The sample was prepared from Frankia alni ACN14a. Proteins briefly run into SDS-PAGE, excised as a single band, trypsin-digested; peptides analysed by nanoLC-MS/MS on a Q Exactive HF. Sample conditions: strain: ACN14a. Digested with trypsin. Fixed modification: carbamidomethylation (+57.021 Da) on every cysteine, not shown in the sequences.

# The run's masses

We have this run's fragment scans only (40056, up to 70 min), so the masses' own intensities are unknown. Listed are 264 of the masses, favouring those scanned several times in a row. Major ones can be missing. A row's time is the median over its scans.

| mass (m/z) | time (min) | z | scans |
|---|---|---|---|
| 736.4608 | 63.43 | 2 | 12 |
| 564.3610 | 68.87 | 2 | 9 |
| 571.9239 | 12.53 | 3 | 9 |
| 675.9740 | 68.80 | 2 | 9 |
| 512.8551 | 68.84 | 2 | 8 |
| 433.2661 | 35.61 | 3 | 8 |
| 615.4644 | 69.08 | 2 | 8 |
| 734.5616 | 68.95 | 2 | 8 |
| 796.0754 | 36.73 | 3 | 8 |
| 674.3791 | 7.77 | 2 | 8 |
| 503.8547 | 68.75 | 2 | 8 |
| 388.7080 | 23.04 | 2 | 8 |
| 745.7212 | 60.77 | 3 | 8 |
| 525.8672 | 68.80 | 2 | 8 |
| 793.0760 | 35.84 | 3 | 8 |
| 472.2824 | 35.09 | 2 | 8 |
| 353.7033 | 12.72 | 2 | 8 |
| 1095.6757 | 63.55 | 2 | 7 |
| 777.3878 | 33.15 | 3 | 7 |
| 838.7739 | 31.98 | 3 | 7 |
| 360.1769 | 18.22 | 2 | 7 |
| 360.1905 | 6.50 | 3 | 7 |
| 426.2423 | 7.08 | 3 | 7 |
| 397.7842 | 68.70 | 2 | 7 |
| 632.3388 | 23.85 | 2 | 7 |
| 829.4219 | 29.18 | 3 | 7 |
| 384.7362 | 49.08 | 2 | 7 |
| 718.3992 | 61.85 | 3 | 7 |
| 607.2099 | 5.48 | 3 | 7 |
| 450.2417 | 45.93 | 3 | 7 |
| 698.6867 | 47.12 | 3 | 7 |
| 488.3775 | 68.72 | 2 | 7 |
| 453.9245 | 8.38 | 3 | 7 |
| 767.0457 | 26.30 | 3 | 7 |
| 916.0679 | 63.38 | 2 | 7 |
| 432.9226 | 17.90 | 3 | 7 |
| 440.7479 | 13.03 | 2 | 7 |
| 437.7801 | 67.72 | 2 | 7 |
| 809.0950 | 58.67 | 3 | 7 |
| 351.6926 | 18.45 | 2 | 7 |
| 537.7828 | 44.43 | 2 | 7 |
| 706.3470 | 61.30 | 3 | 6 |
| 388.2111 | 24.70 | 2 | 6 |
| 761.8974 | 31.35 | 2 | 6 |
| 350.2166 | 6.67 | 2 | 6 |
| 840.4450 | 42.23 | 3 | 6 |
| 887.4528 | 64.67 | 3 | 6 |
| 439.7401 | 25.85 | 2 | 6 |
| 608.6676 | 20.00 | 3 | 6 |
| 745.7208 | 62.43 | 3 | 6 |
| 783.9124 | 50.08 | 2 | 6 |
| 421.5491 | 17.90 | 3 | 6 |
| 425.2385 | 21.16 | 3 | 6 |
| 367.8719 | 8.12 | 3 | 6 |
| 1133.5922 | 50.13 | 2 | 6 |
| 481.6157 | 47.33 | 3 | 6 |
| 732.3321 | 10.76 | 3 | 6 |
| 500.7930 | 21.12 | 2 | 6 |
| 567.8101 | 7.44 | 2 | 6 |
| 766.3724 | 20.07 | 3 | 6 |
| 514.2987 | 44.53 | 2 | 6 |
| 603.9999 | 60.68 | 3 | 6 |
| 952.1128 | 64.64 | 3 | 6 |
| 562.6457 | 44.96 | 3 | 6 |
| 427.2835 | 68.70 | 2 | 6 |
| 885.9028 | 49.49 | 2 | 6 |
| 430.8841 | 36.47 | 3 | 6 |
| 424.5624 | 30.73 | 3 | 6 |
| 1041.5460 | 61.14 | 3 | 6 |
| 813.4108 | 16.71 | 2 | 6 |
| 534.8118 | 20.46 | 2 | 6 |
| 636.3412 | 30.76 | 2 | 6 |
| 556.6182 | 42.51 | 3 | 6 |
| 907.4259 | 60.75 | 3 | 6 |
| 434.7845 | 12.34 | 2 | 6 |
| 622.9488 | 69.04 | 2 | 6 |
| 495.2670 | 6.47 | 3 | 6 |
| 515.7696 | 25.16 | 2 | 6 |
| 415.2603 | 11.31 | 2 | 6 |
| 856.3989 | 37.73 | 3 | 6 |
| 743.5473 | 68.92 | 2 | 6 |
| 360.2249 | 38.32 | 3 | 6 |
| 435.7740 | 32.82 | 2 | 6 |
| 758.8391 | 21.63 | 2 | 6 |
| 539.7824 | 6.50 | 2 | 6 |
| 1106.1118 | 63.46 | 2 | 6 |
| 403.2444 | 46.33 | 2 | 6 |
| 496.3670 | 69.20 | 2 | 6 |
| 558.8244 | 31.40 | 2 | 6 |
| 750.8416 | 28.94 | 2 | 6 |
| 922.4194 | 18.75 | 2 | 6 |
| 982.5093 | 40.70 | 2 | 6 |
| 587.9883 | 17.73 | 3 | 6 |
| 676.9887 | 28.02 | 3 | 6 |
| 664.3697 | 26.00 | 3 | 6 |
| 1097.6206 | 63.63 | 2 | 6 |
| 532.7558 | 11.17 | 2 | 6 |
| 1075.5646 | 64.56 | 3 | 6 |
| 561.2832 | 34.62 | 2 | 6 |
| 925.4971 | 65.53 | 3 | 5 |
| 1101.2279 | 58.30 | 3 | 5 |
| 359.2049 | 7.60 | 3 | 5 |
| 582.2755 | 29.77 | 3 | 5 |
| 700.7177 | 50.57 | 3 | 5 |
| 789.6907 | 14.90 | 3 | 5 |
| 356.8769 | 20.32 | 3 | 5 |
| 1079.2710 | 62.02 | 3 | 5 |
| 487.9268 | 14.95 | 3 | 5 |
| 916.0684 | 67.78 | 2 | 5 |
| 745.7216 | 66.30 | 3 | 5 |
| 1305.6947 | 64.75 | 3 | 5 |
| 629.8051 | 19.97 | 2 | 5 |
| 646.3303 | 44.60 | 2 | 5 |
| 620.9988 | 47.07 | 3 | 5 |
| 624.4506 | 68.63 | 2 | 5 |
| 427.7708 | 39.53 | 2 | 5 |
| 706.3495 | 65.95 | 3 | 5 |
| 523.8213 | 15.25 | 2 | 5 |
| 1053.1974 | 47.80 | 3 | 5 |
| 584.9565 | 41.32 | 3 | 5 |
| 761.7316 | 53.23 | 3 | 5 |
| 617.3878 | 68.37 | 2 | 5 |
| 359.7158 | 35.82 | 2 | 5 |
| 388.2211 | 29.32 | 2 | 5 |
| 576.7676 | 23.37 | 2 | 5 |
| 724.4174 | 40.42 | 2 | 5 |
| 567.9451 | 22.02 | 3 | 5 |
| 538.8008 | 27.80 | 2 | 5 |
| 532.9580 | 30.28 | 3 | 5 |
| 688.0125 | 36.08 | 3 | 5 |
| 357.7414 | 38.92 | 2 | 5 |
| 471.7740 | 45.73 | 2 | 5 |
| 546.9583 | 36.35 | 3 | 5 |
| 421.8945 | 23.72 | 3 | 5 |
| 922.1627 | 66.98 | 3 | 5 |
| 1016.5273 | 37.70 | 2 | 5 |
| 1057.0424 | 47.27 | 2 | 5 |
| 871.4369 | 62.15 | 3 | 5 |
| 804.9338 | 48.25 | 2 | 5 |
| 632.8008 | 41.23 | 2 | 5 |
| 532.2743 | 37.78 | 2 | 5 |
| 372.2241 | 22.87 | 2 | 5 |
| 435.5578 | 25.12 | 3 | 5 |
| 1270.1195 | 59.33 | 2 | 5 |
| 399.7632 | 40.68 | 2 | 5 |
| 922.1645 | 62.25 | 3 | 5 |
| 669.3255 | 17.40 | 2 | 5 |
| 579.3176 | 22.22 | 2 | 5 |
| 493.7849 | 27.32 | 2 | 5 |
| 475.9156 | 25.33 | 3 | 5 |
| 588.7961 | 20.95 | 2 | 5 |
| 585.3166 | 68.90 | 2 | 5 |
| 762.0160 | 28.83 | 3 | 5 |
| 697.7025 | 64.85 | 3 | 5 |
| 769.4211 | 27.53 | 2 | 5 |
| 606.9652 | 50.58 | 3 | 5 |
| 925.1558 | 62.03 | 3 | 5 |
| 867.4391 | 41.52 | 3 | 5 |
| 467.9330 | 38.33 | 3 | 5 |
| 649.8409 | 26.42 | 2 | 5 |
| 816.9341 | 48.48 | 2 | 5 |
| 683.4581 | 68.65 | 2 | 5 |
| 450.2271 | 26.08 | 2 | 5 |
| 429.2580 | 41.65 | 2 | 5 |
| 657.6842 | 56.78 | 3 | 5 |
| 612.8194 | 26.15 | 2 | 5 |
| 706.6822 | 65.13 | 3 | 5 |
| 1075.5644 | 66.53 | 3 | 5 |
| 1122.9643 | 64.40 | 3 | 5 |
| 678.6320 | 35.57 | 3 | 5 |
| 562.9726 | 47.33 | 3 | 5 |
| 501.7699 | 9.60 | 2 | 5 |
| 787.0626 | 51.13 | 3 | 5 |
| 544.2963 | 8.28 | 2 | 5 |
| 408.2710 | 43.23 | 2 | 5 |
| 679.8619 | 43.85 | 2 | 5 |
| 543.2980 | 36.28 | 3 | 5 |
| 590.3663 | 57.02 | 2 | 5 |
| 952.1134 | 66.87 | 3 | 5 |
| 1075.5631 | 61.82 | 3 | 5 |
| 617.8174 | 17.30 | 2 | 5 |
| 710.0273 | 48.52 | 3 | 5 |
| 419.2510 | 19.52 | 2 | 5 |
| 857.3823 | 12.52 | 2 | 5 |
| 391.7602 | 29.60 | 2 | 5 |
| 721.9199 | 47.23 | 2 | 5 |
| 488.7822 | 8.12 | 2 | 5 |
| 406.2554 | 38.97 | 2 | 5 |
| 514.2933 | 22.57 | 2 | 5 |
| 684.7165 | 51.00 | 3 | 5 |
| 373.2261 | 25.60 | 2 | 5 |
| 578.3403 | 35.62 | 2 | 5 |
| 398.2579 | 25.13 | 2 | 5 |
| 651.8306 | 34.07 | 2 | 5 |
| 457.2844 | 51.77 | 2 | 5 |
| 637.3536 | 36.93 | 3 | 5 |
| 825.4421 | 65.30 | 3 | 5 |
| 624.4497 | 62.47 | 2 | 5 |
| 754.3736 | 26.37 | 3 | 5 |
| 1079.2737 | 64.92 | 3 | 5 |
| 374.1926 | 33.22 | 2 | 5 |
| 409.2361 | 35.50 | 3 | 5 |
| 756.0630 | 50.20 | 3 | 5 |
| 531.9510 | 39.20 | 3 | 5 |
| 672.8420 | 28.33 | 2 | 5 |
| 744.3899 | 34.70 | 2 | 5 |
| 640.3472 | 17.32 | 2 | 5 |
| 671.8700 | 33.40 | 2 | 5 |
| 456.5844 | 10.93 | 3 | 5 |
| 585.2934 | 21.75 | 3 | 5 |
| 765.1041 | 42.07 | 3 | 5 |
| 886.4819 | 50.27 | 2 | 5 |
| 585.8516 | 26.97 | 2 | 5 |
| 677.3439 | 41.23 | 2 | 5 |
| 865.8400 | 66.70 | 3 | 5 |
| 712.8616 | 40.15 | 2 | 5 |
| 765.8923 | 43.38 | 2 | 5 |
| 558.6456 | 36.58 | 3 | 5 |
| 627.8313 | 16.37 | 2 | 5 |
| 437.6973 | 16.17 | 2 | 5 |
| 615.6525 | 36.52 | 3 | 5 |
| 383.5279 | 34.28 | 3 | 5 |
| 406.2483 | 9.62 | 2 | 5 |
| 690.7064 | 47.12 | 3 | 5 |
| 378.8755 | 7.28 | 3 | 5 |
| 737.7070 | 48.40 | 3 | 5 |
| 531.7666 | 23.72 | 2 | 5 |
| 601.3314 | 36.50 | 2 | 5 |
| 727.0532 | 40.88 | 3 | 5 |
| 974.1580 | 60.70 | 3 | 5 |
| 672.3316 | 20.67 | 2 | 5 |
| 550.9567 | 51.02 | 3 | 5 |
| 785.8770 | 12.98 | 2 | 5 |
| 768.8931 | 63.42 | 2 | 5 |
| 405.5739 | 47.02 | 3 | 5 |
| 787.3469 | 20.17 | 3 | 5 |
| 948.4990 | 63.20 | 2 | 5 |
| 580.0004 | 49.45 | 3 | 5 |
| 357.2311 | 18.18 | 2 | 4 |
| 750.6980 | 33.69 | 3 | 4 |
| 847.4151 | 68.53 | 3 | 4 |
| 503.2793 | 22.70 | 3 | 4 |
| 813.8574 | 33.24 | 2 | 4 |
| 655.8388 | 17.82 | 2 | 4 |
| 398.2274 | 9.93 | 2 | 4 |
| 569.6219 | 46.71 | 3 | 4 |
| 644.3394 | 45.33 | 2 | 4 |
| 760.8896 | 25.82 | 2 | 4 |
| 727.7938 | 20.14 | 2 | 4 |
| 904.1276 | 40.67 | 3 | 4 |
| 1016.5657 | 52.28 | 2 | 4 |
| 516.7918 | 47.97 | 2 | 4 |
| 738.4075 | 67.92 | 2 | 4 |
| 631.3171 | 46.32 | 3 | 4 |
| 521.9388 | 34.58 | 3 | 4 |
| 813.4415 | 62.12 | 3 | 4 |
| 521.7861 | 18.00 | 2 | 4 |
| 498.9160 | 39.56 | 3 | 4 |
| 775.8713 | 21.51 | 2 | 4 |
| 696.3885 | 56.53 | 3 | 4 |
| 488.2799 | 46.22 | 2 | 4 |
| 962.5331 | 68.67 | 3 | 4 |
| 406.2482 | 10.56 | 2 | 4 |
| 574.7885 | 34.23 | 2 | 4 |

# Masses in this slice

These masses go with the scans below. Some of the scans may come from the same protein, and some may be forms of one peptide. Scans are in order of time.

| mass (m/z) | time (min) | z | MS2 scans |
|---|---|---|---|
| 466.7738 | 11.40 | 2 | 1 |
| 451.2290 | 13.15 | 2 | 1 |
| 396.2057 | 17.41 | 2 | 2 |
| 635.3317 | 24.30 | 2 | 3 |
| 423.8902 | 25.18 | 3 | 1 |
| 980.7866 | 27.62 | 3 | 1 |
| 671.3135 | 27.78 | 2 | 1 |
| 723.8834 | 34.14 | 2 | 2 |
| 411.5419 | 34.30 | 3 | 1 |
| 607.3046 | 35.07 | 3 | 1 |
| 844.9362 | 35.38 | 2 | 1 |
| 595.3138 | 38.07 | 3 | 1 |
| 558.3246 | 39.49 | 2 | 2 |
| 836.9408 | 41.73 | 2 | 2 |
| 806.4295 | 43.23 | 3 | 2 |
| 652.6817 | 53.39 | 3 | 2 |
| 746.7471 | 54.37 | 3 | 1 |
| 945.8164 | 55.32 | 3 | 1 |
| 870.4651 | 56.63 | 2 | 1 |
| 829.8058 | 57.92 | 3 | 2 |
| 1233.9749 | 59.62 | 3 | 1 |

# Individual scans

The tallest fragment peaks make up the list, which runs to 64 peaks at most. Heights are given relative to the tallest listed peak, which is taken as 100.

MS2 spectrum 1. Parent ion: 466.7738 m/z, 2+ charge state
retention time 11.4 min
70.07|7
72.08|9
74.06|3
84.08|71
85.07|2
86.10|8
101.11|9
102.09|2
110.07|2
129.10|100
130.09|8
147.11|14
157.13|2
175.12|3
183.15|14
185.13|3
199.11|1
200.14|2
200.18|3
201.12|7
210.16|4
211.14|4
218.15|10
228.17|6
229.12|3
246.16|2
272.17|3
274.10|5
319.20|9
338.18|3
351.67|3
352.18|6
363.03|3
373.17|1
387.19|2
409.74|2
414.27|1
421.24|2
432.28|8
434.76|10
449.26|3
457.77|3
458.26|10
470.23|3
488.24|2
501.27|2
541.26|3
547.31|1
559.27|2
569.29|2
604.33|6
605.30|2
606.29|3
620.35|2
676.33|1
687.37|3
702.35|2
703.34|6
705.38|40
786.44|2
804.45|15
Proposed peptide: KVTGDLTAK, very strong, 99%
Protein: Leucine-binding protein domain-containing protein (FRAAL3824, Q0RJ46)
Marked peaks: 72.08 (immonium V), 74.06 (immonium T), 84.08 (immonium K-NH3), 86.10 (immonium L/I), 101.11 (a1), 129.10 (y1-H2O), 130.09 (y1-NH3), 147.11 (y1), 200.14 (y2-H2O), 200.18 (a2), 201.12 (y2-NH3), 210.16 (b2-H2O), 211.14 (b2-NH3), 218.15 (y2), 228.17 (b2), 274.10 (TGD internal), 319.20 (y3), 373.17 (VTGD internal), 387.19 (TGDL internal), 414.27 (y4-H2O), 432.28 (y4), 457.77 (precursor-H2O++), 458.26 (precursor-NH3++), 501.27 (b5), 547.31 (y5), 604.33 (y6), 687.37 (y7-H2O), 705.38 (y7), 786.44 (b8), 804.45 (y8)

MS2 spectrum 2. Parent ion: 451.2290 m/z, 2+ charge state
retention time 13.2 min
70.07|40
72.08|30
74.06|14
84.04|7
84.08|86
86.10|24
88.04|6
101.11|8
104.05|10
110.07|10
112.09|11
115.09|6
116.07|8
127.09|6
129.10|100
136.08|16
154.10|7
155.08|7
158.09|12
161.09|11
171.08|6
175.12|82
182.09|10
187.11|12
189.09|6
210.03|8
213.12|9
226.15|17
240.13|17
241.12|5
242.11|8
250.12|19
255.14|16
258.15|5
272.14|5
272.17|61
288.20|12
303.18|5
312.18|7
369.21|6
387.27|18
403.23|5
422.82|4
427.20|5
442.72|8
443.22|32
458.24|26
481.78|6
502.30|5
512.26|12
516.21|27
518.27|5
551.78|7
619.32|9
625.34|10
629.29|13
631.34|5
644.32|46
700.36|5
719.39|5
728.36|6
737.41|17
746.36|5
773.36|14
Proposed peptide: KEWGEPR, very strong, 99%
Protein: Fatty acid-CoA racemase (FRAAL4768, Q0RGH8)
Marked peaks: 70.07 (immonium P), 84.04 (immonium E-H2O), 84.08 (immonium K-NH3), 101.11 (a1), 112.09 (immonium R-NH3), 158.09 (y1-NH3), 175.12 (y1), 240.13 (b2-H2O), 241.12 (b2-NH3), 255.14 (y2-NH3), 258.15 (b2), 272.17 (y2), 427.20 (b3-NH3), 442.72 (precursor-NH3++), 458.24 (y4), 644.32 (y5), 773.36 (y6)
Probably co-isolated: RDDELVR (2+), giving 272.14 (b2), 387.27 (y3), 516.21 (b4), 629.29 (b5), 631.34 (y5), 728.36 (b6)

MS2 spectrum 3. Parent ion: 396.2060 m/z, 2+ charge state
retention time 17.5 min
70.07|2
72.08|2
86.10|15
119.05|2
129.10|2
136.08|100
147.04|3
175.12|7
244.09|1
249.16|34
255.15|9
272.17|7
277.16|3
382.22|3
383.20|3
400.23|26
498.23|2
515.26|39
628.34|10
Proposed peptide: no reliable match

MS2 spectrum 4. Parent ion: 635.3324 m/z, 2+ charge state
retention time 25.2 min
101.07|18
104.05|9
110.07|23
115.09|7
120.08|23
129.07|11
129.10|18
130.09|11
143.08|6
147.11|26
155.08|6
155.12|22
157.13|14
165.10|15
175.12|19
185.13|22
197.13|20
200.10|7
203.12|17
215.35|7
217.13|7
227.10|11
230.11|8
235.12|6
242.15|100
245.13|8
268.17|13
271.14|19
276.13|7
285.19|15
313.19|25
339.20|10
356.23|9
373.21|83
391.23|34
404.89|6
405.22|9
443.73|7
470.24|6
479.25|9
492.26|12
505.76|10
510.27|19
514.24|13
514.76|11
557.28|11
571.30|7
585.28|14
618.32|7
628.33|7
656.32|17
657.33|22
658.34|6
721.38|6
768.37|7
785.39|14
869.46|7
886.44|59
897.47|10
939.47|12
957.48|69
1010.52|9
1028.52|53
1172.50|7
Proposed peptide: GALAATQFHPEK, very strong, 99%
Protein: Imidazole glycerol phosphate synthase subunit HisH (hisH, Q0RFU9)
Marked peaks: 101.07 (a2), 110.07 (immonium H), 115.09 (AA-CO internal), 120.08 (immonium F), 129.07 (b2), 129.10 (y1-H2O), 130.09 (y1-NH3), 143.08 (AA internal), 147.11 (y1), 157.13 (AL-CO internal), 185.13 (AL internal), 227.10 (PE internal), 230.11 (TQ internal), 235.12 (HP internal), 242.15 (b3), 276.13 (QF internal), 285.19 (a4), 313.19 (b4), 373.21 (y3), 443.73 (y7++), 470.24 (y8-H2O++), 479.25 (y8++), 492.26 (y4-H2O), 505.76 (y9-H2O++), 510.27 (y4), 514.24 (TQFH internal), 514.76 (y9++), 571.30 (y10++), 657.33 (y5), 768.37 (y6-NH3), 785.39 (y6), 869.46 (a9), 886.44 (y7), 897.47 (b9), 939.47 (y8-H2O), 957.48 (y8), 1010.52 (y9-H2O), 1028.52 (y9)

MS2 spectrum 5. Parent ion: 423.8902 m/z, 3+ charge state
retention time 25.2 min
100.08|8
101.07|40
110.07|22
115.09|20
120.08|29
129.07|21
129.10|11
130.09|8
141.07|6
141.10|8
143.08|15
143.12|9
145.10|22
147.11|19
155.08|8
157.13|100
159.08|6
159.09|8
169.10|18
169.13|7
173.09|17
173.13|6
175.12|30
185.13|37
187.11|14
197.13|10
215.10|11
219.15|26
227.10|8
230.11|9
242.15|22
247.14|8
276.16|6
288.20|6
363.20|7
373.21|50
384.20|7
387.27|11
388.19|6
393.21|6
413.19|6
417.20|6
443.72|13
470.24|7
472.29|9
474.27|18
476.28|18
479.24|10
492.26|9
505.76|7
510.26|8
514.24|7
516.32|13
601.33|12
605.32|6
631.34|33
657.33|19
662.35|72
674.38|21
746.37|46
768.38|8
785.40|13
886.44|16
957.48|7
The same neutral mass as scan 4, in a different charge state and at about the same time. Recurring here: that scan's y3, y4, y5, y6, y7, y7++, y8 and y8++.
Proposed peptide: GALAATQFHPEK, very strong, 99%
Protein: Imidazole glycerol phosphate synthase subunit HisH (hisH, Q0RFU9)
Marked peaks: 101.07 (a2), 110.07 (immonium H), 120.08 (immonium F), 129.07 (b2), 129.10 (y1-H2O), 130.09 (y1-NH3), 147.11 (y1), 187.11 (y3++), 242.15 (b3), 276.16 (y2), 373.21 (y3), 384.20 (y6-H2O++), 393.21 (y6++), 413.19 (QFH internal), 443.72 (y7++), 470.24 (y8-H2O++), 479.24 (y8++), 492.26 (y4-H2O), 505.76 (y9-H2O++), 510.26 (y4), 514.24 (TQFH internal), 657.33 (y5), 785.40 (y6), 886.44 (y7), 957.48 (y8)
Probably co-isolated: VDDEVLR (2+), giving 175.12 (y1), 215.10 (b2), 288.20 (y2), 387.27 (y3), 516.32 (y4), 631.34 (y5), 746.37 (y6)

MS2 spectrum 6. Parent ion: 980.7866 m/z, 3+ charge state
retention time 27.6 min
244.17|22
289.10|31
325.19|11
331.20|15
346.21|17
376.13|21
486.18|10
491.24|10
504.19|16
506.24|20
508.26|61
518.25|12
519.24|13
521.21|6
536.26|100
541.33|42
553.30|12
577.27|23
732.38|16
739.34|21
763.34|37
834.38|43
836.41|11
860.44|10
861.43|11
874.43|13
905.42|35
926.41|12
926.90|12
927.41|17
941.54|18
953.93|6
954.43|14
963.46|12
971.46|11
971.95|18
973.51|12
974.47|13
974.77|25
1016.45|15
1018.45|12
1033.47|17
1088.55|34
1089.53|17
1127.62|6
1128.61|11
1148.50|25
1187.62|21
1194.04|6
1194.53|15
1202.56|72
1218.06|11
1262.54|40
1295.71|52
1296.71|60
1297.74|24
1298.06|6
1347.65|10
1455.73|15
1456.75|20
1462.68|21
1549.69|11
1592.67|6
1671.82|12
Proposed peptide: GGINGHPVQIDVCDSKNDQAAGEACAQK selected as M+1, very strong, 99%
Protein: Leucine-binding protein domain-containing protein (FRAAL3824, Q0RJ46)
Marked peaks: 325.19 (PVQ internal), 346.21 (y3), 506.24 (y4), 508.26 (a6), 518.25 (b6-H2O), 519.24 (b6-NH3), 536.26 (b6), 553.30 (PVQID internal), 577.27 (y5), 732.38 (b8), 739.34 (y14++), 763.34 (y7), 834.38 (y8), 860.44 (b9), 861.43 (b9 isotope), 905.42 (y9), 926.41 (y17++), 953.93 (b18++), 954.43 (b18++ isotope), 973.51 (b10), 974.77 (precursor-NH3+++), 1016.45 (y10-NH3), 1033.47 (y10), 1088.55 (b11), 1148.50 (y11), 1187.62 (b12), 1194.04 (y22-NH3++), 1194.53 (y22-NH3++ isotope), 1202.56 (y22++), 1262.54 (y12), 1347.65 (b13), 1462.68 (b14), 1549.69 (b15)

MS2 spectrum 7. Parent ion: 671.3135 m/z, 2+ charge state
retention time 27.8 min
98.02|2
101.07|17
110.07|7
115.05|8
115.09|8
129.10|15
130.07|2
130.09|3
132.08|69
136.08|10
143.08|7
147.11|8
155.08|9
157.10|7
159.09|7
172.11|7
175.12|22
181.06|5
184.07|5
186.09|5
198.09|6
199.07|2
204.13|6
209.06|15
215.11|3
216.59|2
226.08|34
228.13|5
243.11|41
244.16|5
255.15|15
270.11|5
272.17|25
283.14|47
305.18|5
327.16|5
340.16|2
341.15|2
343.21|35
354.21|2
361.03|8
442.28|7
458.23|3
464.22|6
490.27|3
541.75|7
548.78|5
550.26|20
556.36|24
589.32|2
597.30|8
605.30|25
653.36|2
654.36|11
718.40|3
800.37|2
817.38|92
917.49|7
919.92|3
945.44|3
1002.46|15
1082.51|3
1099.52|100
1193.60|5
Proposed peptide: NQPGQPDFDAPR, very strong, 99%
Protein: GP-PDE domain-containing protein (FRAAL5997, Q0RD52)
Marked peaks: 101.07 (immonium Q), 155.08 (PG internal), 175.12 (y1), 186.09 (GQ internal), 215.11 (a2), 226.08 (b2-NH3), 243.11 (b2), 255.15 (y2-NH3), 272.17 (y2), 283.14 (QPG internal), 340.16 (b3), 341.15 (QPD internal), 343.21 (y3), 458.23 (y4), 464.22 (y8-H2O++), 541.75 (y10-NH3++), 550.26 (y10++), 605.30 (y5), 817.38 (y7), 945.44 (y8), 1002.46 (y9), 1099.52 (y10)

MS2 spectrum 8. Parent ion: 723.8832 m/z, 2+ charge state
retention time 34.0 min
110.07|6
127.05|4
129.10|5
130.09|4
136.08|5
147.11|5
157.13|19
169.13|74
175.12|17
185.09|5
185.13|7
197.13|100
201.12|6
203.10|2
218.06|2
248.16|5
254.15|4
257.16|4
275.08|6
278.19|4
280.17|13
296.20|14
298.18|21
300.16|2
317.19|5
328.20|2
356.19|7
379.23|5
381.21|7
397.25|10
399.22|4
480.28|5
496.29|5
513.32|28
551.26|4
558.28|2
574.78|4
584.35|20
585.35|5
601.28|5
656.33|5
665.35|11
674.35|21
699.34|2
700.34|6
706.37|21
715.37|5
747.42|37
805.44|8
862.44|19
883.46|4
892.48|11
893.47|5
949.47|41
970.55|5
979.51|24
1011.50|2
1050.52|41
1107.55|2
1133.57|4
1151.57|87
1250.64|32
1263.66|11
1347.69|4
Proposed peptide: VPVTTSDYAPVAAR, very strong, 99%
Protein: Leucine-binding protein domain-containing protein (FRAAL3824, Q0RJ46)
Marked peaks: 136.08 (immonium Y), 169.13 (a2), 175.12 (y1), 185.09 (TT-H2O internal), 197.13 (b2), 201.12 (VT internal), 203.10 (TT internal), 278.19 (b3-H2O), 280.17 (PVT-H2O internal), 296.20 (b3), 298.18 (PVT internal), 317.19 (y3), 379.23 (b4-H2O), 397.25 (b4), 399.22 (PVTT internal), 480.28 (b5-H2O), 496.29 (y5-NH3), 513.32 (y5), 584.35 (y6), 601.28 (PVTTSD internal), 665.35 (y13-H2O++), 674.35 (y13++), 700.34 (b7), 715.37 (precursor-NH3++), 747.42 (y7), 862.44 (y8), 949.47 (y9), 1050.52 (y10), 1133.57 (y11-H2O), 1151.57 (y11), 1250.64 (y12), 1347.69 (y13)

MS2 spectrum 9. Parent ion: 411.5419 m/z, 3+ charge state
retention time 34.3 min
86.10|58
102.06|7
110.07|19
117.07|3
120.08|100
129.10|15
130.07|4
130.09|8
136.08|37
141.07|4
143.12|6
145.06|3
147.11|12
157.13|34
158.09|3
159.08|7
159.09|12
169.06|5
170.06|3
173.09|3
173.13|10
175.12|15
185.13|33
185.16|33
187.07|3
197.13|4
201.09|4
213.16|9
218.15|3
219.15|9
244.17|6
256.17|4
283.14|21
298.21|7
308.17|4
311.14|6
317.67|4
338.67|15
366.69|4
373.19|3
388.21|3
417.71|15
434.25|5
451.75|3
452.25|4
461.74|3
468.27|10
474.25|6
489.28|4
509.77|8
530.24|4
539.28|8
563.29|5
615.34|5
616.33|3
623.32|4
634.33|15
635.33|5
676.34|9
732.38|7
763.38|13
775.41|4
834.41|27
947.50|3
Proposed peptide: FYFVHSYAAK, very strong, 99%
Protein: Imidazole glycerol phosphate synthase subunit HisH (hisH, Q0RFU9)
Marked peaks: 110.07 (immonium H), 120.08 (immonium F), 129.10 (y1-H2O), 130.09 (y1-NH3), 136.08 (immonium Y), 147.11 (y1), 218.15 (y2), 283.14 (a2), 311.14 (b2), 338.67 (y6++), 388.21 (y7++), 452.25 (y4), 461.74 (y8++), 539.28 (y5), 676.34 (y6), 775.41 (y7)
Probably co-isolated: VLALAEAEKMR (3+), giving 175.12 (y1), 213.16 (b2), 434.25 (y3), 563.29 (y4), 634.33 (y5), 763.38 (y6), 834.41 (y7), 947.50 (y8)

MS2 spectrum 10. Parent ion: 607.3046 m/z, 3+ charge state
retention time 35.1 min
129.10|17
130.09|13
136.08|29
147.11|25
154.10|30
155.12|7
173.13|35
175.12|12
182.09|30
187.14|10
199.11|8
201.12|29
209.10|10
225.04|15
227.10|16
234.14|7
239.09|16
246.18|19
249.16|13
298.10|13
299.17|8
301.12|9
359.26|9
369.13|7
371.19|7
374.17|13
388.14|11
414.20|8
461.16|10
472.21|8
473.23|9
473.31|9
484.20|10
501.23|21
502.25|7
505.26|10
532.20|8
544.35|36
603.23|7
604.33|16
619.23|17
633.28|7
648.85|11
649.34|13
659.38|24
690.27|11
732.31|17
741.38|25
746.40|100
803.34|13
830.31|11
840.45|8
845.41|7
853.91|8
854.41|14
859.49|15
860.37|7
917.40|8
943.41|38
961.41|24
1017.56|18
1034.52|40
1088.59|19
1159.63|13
Proposed peptide: LSYCHAAGTISDANLVK, very strong, 99%
Protein: Leucine-binding protein domain-containing protein (FRAAL3824, Q0RJ46)
Marked peaks: 129.10 (y1-H2O), 130.09 (y1-NH3), 136.08 (immonium Y), 147.11 (y1), 173.13 (a2), 201.12 (b2), 209.10 (HA internal), 246.18 (y2), 298.10 (CH internal), 299.17 (ANL internal), 301.12 (DAN internal), 359.26 (y3), 369.13 (CHA internal), 414.20 (DANL internal), 472.21 (b9-H2O++), 473.31 (y4), 532.20 (YCHA internal), 544.35 (y5), 648.85 (y13++), 659.38 (y6), 732.31 (b6), 746.40 (y7), 803.34 (b7), 845.41 (y16-NH3++), 853.91 (y16++), 854.41 (y16++ isotope), 859.49 (y8), 860.37 (b8), 943.41 (b9-H2O), 961.41 (b9), 1017.56 (y10), 1088.59 (y11), 1159.63 (y12)

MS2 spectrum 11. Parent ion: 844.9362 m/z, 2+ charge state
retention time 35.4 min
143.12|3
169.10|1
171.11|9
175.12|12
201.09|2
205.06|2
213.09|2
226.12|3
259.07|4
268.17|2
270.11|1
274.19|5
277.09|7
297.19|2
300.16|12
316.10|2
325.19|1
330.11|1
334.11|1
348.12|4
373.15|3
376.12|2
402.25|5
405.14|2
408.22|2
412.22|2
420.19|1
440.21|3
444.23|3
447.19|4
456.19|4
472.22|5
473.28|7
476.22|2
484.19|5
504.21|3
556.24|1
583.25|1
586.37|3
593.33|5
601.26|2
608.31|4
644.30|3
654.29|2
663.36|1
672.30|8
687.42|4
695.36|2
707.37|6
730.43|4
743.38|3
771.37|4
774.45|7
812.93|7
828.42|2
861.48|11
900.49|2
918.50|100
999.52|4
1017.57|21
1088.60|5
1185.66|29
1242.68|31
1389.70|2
Proposed peptide: VAEM[Oxidation]GPAVGSSTLAQVR, very strong, 99%
Protein: Fatty acid-CoA racemase (FRAAL4768, Q0RGH8)
Marked peaks: 143.12 (a2), 169.10 (PA internal), 171.11 (b2), 175.12 (y1), 201.09 (AE internal), 205.06 (M[Oxidation]G internal), 226.12 (GPA internal), 259.07 (EM[Oxidation]-H2O internal), 268.17 (PAV internal), 274.19 (y2), 277.09 (EM[Oxidation] internal), 300.16 (b3), 316.10 (EM[Oxidation]G-H2O internal), 325.19 (GPAV internal), 330.11 (AEM[Oxidation]-H2O internal), 334.11 (EM[Oxidation]G internal), 348.12 (AEM[Oxidation] internal), 373.15 (M[Oxidation]GPA internal), 402.25 (y3), 405.14 (AEM[Oxidation]G internal), 412.22 (PAVGS internal), 440.21 (b5-CH4SO), 447.19 (b4), 473.28 (y4), 476.22 (a5), 504.21 (b5), 583.25 (b6-H2O), 586.37 (y5), 593.33 (y12++), 601.26 (b6), 608.31 (b7-CH4SO), 644.30 (a7), 654.29 (b7-H2O), 663.36 (y14-CH4SO++), 672.30 (b7), 687.42 (y6), 695.36 (y14++), 707.37 (b8-CH4SO), 743.38 (a8), 771.37 (b8), 774.45 (y7), 812.93 (precursor-CH4SO++), 861.48 (y8), 900.49 (y9-H2O), 918.50 (y9), 1017.57 (y10), 1088.60 (y11), 1185.66 (y12), 1242.68 (y13), 1389.70 (y14)

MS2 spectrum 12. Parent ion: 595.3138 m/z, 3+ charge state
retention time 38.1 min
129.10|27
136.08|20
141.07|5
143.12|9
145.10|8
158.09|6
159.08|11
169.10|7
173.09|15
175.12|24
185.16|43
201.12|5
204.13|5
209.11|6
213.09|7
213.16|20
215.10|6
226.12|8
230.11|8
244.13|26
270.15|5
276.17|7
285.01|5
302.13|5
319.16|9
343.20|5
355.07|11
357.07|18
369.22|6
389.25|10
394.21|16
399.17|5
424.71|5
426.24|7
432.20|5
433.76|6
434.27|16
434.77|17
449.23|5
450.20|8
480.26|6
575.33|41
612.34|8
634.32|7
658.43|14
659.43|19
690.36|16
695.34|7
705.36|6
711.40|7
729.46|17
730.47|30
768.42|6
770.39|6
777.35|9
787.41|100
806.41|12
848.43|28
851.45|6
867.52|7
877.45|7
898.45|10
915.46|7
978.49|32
Proposed peptide: VDKPATVGTQPDWLTR, very strong, 99%
Protein: Fatty acid-CoA racemase (FRAAL4768, Q0RGH8)
Marked peaks: 158.09 (y1-NH3), 175.12 (y1), 215.10 (b2), 270.15 (PAT internal), 276.17 (y2), 343.20 (b3), 369.22 (PATV internal), 389.25 (y3), 394.21 (y6++), 399.17 (PDW internal), 426.24 (b9-H2O++), 449.23 (y7-H2O++), 575.33 (y4), 612.34 (b6), 690.36 (y5), 711.40 (b7), 768.42 (b8), 770.39 (y6-NH3), 787.41 (y6), 898.45 (y7-NH3)

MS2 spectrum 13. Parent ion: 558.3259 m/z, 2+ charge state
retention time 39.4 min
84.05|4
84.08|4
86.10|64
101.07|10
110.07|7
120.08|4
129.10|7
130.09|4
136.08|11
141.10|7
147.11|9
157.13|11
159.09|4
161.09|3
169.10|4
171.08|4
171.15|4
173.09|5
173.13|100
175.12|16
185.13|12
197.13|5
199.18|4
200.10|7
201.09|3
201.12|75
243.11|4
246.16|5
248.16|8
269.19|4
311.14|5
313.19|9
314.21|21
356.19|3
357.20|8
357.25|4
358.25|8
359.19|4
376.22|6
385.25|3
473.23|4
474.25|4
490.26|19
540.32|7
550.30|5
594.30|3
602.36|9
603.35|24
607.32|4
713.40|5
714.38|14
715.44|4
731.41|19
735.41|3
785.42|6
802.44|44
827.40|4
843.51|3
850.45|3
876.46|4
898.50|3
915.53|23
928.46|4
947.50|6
Proposed peptide: SLLAQLNQTK, very strong, 99%
Protein: Leucine-binding protein domain-containing protein (FRAAL3824, Q0RJ46)
Marked peaks: 84.05 (immonium Q-NH3), 84.08 (immonium K-NH3), 86.10 (immonium L/I), 101.07 (immonium Q), 129.10 (y1-H2O), 130.09 (y1-NH3), 147.11 (y1), 157.13 (LA-CO internal), 173.13 (a2), 185.13 (LA internal), 200.10 (AQ internal), 201.12 (b2), 243.11 (NQ internal), 248.16 (y2), 313.19 (LAQ internal), 314.21 (b3), 356.19 (QLN internal), 357.20 (y6-H2O++), 357.25 (a4), 359.19 (y3-NH3), 376.22 (y3), 385.25 (b4), 473.23 (y4-NH3), 490.26 (y4), 603.35 (y5), 713.40 (y6-H2O), 714.38 (y6-NH3), 731.41 (y6), 785.42 (y7-NH3), 802.44 (y7), 898.50 (y8-NH3), 915.53 (y8)

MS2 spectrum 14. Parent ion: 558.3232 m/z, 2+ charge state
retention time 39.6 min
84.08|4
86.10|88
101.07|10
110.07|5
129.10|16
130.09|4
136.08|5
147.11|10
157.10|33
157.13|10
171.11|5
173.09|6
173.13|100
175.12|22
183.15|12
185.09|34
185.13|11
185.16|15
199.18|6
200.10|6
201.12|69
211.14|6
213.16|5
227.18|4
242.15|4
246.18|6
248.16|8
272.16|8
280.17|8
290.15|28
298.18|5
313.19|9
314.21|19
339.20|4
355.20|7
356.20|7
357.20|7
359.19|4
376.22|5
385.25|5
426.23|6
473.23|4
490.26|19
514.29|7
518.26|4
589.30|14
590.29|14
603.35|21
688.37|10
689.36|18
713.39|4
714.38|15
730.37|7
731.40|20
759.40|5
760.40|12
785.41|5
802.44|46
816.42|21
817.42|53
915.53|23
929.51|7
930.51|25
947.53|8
Same precursor as scan 13 and at about the same time. Shared peaks include that scan's y1, y2, y3, y4, y5, y6, y7 and y8.
Proposed peptide: SLLAQLNQTK, very strong, 99%
Protein: Leucine-binding protein domain-containing protein (FRAAL3824, Q0RJ46)
Marked peaks: 84.08 (immonium K-NH3), 86.10 (immonium L/I), 101.07 (immonium Q), 129.10 (y1-H2O), 130.09 (y1-NH3), 147.11 (y1), 157.13 (LA-CO internal), 173.13 (a2), 185.13 (LA internal), 199.18 (LL-CO internal), 200.10 (AQ internal), 201.12 (b2), 227.18 (LL internal), 242.15 (QL internal), 248.16 (y2), 313.19 (LAQ internal), 314.21 (b3), 357.20 (y6-H2O++), 359.19 (y3-NH3), 376.22 (y3), 385.25 (b4), 473.23 (y4-NH3), 490.26 (y4), 603.35 (y5), 713.39 (y6-H2O), 714.38 (y6-NH3), 731.40 (y6), 785.41 (y7-NH3), 802.44 (y7), 915.53 (y8)
Probably co-isolated: SPLGAVALDDR (2+), giving 175.12 (y1), 185.09 (b2), 290.15 (y2), 298.18 (b3), 355.20 (b4), 518.26 (y4), 589.30 (y5), 688.37 (y6), 759.40 (y7), 816.42 (y8), 929.51 (y9)

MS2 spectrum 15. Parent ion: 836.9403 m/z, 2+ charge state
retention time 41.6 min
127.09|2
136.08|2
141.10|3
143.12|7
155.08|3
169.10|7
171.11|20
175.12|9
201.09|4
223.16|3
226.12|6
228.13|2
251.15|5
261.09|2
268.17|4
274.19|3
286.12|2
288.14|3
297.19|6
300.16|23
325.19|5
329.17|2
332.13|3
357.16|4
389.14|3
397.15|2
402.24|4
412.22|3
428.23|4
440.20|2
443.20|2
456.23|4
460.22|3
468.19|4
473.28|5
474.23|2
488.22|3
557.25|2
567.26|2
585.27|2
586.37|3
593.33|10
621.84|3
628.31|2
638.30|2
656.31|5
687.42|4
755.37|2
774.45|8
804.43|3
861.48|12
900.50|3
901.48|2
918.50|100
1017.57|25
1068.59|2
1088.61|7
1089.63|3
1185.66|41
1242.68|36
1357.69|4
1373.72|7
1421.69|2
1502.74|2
Against scan 11, the neutral mass is about 15.99 Da lighter. The peaks in common include that scan's y7, y8, y9, y10, y11, y12, y12++ and y13. Moved by the same mass: that scan's b5 to 488.22, b6 to 585.27, b7 to 656.31, b8 to 755.37, y14 to 1373.72.
Proposed peptide: VAEMGPAVGSSTLAQVR, very strong, 99%
Protein: Fatty acid-CoA racemase (FRAAL4768, Q0RGH8)
Marked peaks: 127.09 (GP-CO internal), 141.10 (PA-CO internal), 143.12 (a2), 155.08 (GP internal), 169.10 (PA internal), 171.11 (b2), 175.12 (y1), 201.09 (AE internal), 226.12 (GPA internal), 228.13 (QV internal), 261.09 (EM internal), 268.17 (PAV internal), 274.19 (y2), 286.12 (MGP internal), 300.16 (b3), 325.19 (GPAV internal), 332.13 (AEM internal), 402.24 (y3), 412.22 (PAVGS internal), 460.22 (a5), 473.28 (y4), 488.22 (b5), 567.26 (b6-H2O), 585.27 (b6), 586.37 (y5), 593.33 (y12++), 621.84 (y13++), 628.31 (a7), 638.30 (b7-H2O), 656.31 (b7), 687.42 (y6), 755.37 (b8), 774.45 (y7), 861.48 (y8), 900.50 (y9-H2O), 901.48 (y9-NH3), 918.50 (y9), 1017.57 (y10), 1088.61 (y11), 1185.66 (y12), 1242.68 (y13), 1373.72 (y14)

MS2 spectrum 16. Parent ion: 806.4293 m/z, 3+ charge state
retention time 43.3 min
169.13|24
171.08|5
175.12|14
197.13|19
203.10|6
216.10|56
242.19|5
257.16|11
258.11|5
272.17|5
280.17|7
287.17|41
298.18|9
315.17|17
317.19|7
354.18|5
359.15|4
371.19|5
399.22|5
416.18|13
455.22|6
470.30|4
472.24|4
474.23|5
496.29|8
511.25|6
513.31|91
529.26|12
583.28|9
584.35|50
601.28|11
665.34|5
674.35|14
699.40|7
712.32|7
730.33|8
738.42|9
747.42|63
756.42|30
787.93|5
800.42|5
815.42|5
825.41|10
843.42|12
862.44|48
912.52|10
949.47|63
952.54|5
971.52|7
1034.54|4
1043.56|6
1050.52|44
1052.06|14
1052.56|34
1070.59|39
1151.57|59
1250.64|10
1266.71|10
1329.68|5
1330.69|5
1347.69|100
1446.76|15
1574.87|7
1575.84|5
Relative to scan 8, the neutral mass is about 970.51 Da heavier. The peaks in common include that scan's y7, y8, y9, y10, y11, y12, y13 and y13++. Shifted by that mass: scan 8's b3 to 1266.71 (b13 here).
Proposed peptide: SAGVGTQEIKVPVTTSDYAPVAAR, very strong, 99%
Protein: Leucine-binding protein domain-containing protein (FRAAL3824, Q0RJ46)
Marked peaks: 169.13 (VP-CO internal), 175.12 (y1), 197.13 (VP internal), 203.10 (TT internal), 216.10 (b3), 242.19 (IK internal), 257.16 (y5++), 258.11 (QE internal), 280.17 (PVT-H2O internal), 287.17 (a4), 298.18 (PVT internal), 315.17 (b4), 317.19 (y3), 354.18 (b5-H2O), 359.15 (TQE internal), 399.22 (PVTT internal), 416.18 (GTQE internal), 455.22 (b6-H2O), 470.30 (EIKV internal), 472.24 (TQEI internal), 496.29 (y5-NH3), 513.31 (y5), 584.35 (y6), 601.28 (PVTTSD internal), 665.34 (y13-H2O++), 674.35 (y13++), 712.32 (b8-H2O), 730.33 (b8), 747.42 (y7), 787.93 (y15++), 800.42 (precursor-H2O+++), 825.41 (b9-H2O), 843.42 (b9), 862.44 (y8), 949.47 (y9), 971.52 (b10), 1050.52 (y10), 1052.06 (y20++), 1052.56 (y20++ isotope), 1070.59 (b11), 1151.57 (y11), 1250.64 (y12), 1266.71 (b13), 1329.68 (y13-H2O), 1330.69 (y13-H2O isotope), 1347.69 (y13), 1446.76 (y14), 1574.87 (y15)

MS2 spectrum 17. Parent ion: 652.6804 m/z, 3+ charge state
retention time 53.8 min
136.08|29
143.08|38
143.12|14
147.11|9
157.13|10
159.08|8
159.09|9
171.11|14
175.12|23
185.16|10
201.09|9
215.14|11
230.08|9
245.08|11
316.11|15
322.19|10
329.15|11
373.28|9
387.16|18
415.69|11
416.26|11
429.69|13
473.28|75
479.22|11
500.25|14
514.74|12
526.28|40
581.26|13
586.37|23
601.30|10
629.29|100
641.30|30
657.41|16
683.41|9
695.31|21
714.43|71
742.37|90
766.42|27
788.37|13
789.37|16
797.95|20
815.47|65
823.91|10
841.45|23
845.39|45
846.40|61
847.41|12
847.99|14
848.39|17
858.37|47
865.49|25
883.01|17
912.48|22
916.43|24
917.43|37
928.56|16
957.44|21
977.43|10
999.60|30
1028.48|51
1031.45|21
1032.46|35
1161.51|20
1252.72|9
Proposed peptide: SAGHDINYVAITGALGAIGR, very strong, 99%
Protein: Fatty acid-CoA racemase (FRAAL4768, Q0RGH8)
Marked peaks: 136.08 (immonium Y), 143.12 (VA-CO internal), 159.08 (b2), 171.11 (VA internal), 175.12 (y1), 215.14 (IT internal), 416.26 (y4), 429.69 (b8++), 473.28 (y5), 479.22 (b9++), 514.74 (b10++), 586.37 (y6), 657.41 (y7), 695.31 (b7), 714.43 (y8), 815.47 (y9), 858.37 (b8), 928.56 (y10), 957.44 (b9), 999.60 (y11), 1028.48 (b10)

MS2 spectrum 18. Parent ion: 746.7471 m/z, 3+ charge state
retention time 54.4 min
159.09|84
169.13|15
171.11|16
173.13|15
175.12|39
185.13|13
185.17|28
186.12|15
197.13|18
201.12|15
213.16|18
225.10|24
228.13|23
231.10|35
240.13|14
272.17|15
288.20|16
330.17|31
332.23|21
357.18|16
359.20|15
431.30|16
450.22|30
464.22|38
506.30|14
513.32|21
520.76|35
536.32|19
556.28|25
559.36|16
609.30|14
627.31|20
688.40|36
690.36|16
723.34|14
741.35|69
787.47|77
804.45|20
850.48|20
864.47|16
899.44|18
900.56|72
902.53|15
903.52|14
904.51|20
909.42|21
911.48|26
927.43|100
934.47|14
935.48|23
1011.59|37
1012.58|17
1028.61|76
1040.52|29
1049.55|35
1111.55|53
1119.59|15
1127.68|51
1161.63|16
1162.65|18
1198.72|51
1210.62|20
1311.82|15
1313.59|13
Proposed peptide: HSTSTIGGWLAVQIVEQVGKK, very strong, 99%
Protein: Leucine-binding protein domain-containing protein (FRAAL3824, Q0RJ46)
Marked peaks: 159.09 (immonium W), 171.11 (IG internal), 185.13 (LA internal), 185.17 (IV-CO internal), 186.12 (GK internal), 213.16 (IV internal), 225.10 (b2), 228.13 (VQ internal), 332.23 (y3), 357.18 (VEQ internal), 431.30 (y4), 464.22 (b9++), 506.30 (y9-NH3++), 520.76 (b10++), 556.28 (b11++), 559.36 (y5), 609.30 (b6-H2O), 627.31 (b6), 688.40 (y6), 723.34 (b8-H2O), 741.35 (b8), 787.47 (y7), 899.44 (a9), 900.56 (y8), 909.42 (b9-H2O), 927.43 (b9), 1011.59 (y9-NH3), 1028.61 (y9), 1040.52 (b10), 1111.55 (b11), 1127.68 (y10), 1198.72 (y11), 1210.62 (b12), 1311.82 (y12)

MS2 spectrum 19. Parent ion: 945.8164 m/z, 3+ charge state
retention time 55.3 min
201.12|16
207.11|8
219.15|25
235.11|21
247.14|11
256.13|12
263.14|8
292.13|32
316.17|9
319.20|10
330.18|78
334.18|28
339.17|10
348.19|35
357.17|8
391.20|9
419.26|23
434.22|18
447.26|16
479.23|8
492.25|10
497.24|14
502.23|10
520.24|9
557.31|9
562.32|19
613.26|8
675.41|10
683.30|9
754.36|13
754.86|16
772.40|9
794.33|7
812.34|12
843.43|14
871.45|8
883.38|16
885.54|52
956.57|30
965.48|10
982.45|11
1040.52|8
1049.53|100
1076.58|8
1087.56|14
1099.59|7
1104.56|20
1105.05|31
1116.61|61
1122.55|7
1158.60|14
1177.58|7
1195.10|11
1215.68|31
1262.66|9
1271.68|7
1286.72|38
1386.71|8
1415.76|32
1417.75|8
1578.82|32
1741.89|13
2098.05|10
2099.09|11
Proposed peptide: ISFVYQPASTYYEAVCAPLLKDTAK, very strong, 99%
Protein: Leucine-binding protein domain-containing protein (FRAAL3824, Q0RJ46)
Marked peaks: 201.12 (b2), 207.11 (SF-CO internal), 219.15 (FV-CO internal), 235.11 (SF internal), 247.14 (FV internal), 256.13 (PAS internal), 263.14 (VY internal), 292.13 (YQ internal), 316.17 (SFV-H2O internal), 319.20 (y3), 330.18 (b3-H2O), 334.18 (SFV internal), 348.19 (b3), 391.20 (VYQ internal), 419.26 (a4), 434.22 (y4), 447.26 (b4), 497.24 (SFVY internal), 520.24 (PASTY internal), 562.32 (y5), 675.41 (y6), 871.45 (y15++), 885.54 (y8), 956.57 (y9), 965.48 (y17++), 1040.52 (y19-H2O++), 1049.53 (y19++), 1099.59 (y10-NH3), 1104.56 (y20-H2O++), 1105.05 (y20-NH3++), 1116.61 (y10), 1195.10 (y21++), 1215.68 (y11), 1286.72 (y12), 1415.76 (y13), 1578.82 (y14), 1741.89 (y15), 2098.05 (y19)
Probably co-isolated: AFSAGADLAMLANTPVEGR (2+), giving 557.31 (y5), 772.40 (y7), 843.43 (y8), 1087.56 (y10), 1158.60 (y11), 1271.68 (y12), 1386.71 (y13)

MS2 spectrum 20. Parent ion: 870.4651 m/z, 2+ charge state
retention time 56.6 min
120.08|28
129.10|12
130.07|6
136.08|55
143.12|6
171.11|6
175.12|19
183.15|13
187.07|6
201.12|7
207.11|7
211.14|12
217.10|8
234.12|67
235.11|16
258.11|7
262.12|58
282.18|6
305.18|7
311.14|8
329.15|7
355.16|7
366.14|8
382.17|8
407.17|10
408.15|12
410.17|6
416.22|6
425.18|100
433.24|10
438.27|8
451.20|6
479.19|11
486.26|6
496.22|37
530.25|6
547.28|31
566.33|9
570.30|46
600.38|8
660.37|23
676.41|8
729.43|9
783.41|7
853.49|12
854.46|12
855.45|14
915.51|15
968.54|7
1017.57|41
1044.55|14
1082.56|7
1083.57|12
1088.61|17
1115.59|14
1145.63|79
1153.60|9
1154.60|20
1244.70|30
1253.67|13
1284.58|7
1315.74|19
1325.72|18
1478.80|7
Proposed peptide: NFYAVGAFPLLNQSAK, strong, 90%
Protein: Leucine-binding protein domain-containing protein (FRAAL3824, Q0RJ46)
Marked peaks: 120.08 (immonium F), 129.10 (y1-H2O), 136.08 (immonium Y), 143.12 (AV-CO internal), 171.11 (AV internal), 183.15 (PL-CO internal), 201.12 (y2-NH3), 207.11 (YA-CO internal), 211.14 (PL internal), 234.12 (a2), 235.11 (YA internal), 262.12 (b2), 305.18 (y3), 311.14 (FY internal), 382.17 (FYA internal), 407.17 (b3-H2O), 408.15 (b3-NH3), 416.22 (y4-NH3), 425.18 (b3), 433.24 (y4), 438.27 (PLLN internal), 496.22 (b4), 547.28 (y5), 566.33 (PLLNQ internal), 660.37 (y6), 1017.57 (y9), 1088.61 (y10), 1145.63 (y11), 1244.70 (y12), 1315.74 (y13), 1478.80 (y14)
Probably co-isolated: AADAKPEQSAGEEPLAEWEQALLR (3+), giving 175.12 (y1), 258.11 (b3), 329.15 (b4), 600.38 (y5), 729.43 (y6), 915.51 (y7), 1044.55 (y8), 1115.59 (y9), 1284.58 (b13), 1325.72 (y11)

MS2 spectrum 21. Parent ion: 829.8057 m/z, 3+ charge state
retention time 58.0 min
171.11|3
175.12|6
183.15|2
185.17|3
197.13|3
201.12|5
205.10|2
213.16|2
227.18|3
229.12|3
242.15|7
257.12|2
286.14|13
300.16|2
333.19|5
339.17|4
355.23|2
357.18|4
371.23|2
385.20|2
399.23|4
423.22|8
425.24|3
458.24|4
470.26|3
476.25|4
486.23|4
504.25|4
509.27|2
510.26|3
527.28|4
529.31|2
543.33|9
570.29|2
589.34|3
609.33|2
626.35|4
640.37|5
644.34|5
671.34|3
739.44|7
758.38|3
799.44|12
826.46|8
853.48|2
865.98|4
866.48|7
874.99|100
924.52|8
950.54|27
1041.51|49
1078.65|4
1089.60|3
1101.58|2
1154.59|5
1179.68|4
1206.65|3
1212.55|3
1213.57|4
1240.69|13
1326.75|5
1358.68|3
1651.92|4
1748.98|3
Proposed peptide: GLDLQLVPPLDFTKPNPVPGLTR, very strong, 98%
Protein: Leucine-binding protein domain-containing protein (FRAAL3824, Q0RJ46)
Marked peaks: 171.11 (b2), 175.12 (y1), 185.17 (LV-CO internal), 197.13 (VP internal), 201.12 (LD-CO internal), 213.16 (LV internal), 229.12 (LD internal), 242.15 (LQ internal), 286.14 (b3), 355.23 (LQL internal), 357.18 (DLQ internal), 371.23 (a4), 399.23 (b4), 423.22 (PPLD internal), 509.27 (b5-H2O), 510.26 (b5-NH3), 527.28 (b5), 543.33 (y5), 570.29 (PPLDF internal), 640.37 (b6), 671.34 (PPLDFT internal), 739.44 (b7), 826.46 (y15++), 865.98 (b16-H2O++), 866.48 (b16-H2O++ isotope), 874.99 (b16++), 924.52 (y17++), 950.54 (y9), 1179.68 (y11), 1326.75 (y12), 1651.92 (y15)

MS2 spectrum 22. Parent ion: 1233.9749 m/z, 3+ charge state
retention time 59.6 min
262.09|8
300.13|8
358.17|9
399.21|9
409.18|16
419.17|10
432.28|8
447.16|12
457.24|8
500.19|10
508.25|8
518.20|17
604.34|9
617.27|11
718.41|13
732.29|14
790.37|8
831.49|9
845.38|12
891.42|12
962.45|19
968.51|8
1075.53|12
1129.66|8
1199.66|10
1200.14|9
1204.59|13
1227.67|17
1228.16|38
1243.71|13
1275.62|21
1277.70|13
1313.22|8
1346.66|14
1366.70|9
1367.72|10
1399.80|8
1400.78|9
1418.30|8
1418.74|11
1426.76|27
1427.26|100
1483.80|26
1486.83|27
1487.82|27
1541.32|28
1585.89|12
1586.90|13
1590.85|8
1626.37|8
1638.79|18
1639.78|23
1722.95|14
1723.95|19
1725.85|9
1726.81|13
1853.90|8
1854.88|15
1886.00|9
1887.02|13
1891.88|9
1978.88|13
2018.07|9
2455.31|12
Proposed peptide: unidentified
Some peaks fit a peptide that may have been co-isolated: TAGLFSSDDDLAAELATAAESAGER (2+), giving 790.37 (y8), 891.42 (y9), 962.45 (y10), 1075.53 (y11), 1275.62 (y13), 1346.66 (y14), 1978.88 (y20)

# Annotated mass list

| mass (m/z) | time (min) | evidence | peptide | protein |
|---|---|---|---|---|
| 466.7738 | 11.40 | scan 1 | KVTGDLTAK | Leucine-binding protein domain-containing protein (Q0RJ46) |
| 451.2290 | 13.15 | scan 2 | KEWGEPR | Fatty acid-CoA racemase (Q0RGH8) |
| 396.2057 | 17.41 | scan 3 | unassigned | - |
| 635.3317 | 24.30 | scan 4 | GALAATQFHPEK | hisH |
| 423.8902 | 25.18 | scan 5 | GALAATQFHPEK | hisH |
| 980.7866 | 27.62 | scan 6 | GGINGHPVQIDVCDSKNDQAAGEACAQK selected as M+1 | Leucine-binding protein domain-containing protein (Q0RJ46) |
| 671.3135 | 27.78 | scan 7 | NQPGQPDFDAPR | GP-PDE domain-containing protein (Q0RD52) |
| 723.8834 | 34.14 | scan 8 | VPVTTSDYAPVAAR | Leucine-binding protein domain-containing protein (Q0RJ46) |
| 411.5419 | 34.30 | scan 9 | FYFVHSYAAK | hisH |
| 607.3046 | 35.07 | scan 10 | LSYCHAAGTISDANLVK | Leucine-binding protein domain-containing protein (Q0RJ46) |
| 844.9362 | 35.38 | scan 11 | VAEM[Oxidation]GPAVGSSTLAQVR | Fatty acid-CoA racemase (Q0RGH8) |
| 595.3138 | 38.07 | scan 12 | VDKPATVGTQPDWLTR | Fatty acid-CoA racemase (Q0RGH8) |
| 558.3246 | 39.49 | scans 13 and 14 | SLLAQLNQTK | Leucine-binding protein domain-containing protein (Q0RJ46) |
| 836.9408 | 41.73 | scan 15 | VAEMGPAVGSSTLAQVR | Fatty acid-CoA racemase (Q0RGH8) |
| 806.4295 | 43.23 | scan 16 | SAGVGTQEIKVPVTTSDYAPVAAR | Leucine-binding protein domain-containing protein (Q0RJ46) |
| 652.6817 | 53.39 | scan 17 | SAGHDINYVAITGALGAIGR | Fatty acid-CoA racemase (Q0RGH8) |
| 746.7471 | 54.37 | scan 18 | HSTSTIGGWLAVQIVEQVGKK | Leucine-binding protein domain-containing protein (Q0RJ46) |
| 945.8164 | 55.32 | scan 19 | ISFVYQPASTYYEAVCAPLLKDTAK | Leucine-binding protein domain-containing protein (Q0RJ46) |
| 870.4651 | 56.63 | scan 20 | NFYAVGAFPLLNQSAK | Leucine-binding protein domain-containing protein (Q0RJ46) |
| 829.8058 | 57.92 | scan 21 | GLDLQLVPPLDFTKPNPVPGLTR | Leucine-binding protein domain-containing protein (Q0RJ46) |
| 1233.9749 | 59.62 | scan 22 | unassigned | - |

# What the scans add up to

- Scans 1, 6, 8, 10, 13, 14, 16, 18, 19, 20 and 21: 10 peptides of Leucine-binding protein domain-containing protein (FRAAL3824, Q0RJ46). These scans cover residues 28-55, 102-126, 153-176, 205-221, 228-243 and 271-332 of its 368 residues.
- Scans 2, 11, 12, 15 and 17: 4 peptides of Fatty acid-CoA racemase (FRAAL4768, Q0RGH8). These scans cover residues 24-39, 110-129, 193-199 and 327-343 of its 352 residues.
- Scans 4, 5 and 9: 2 peptides of Imidazole glycerol phosphate synthase subunit HisH (hisH, Q0RFU9). These scans cover residues 149-158 and 181-192 of its 209 residues.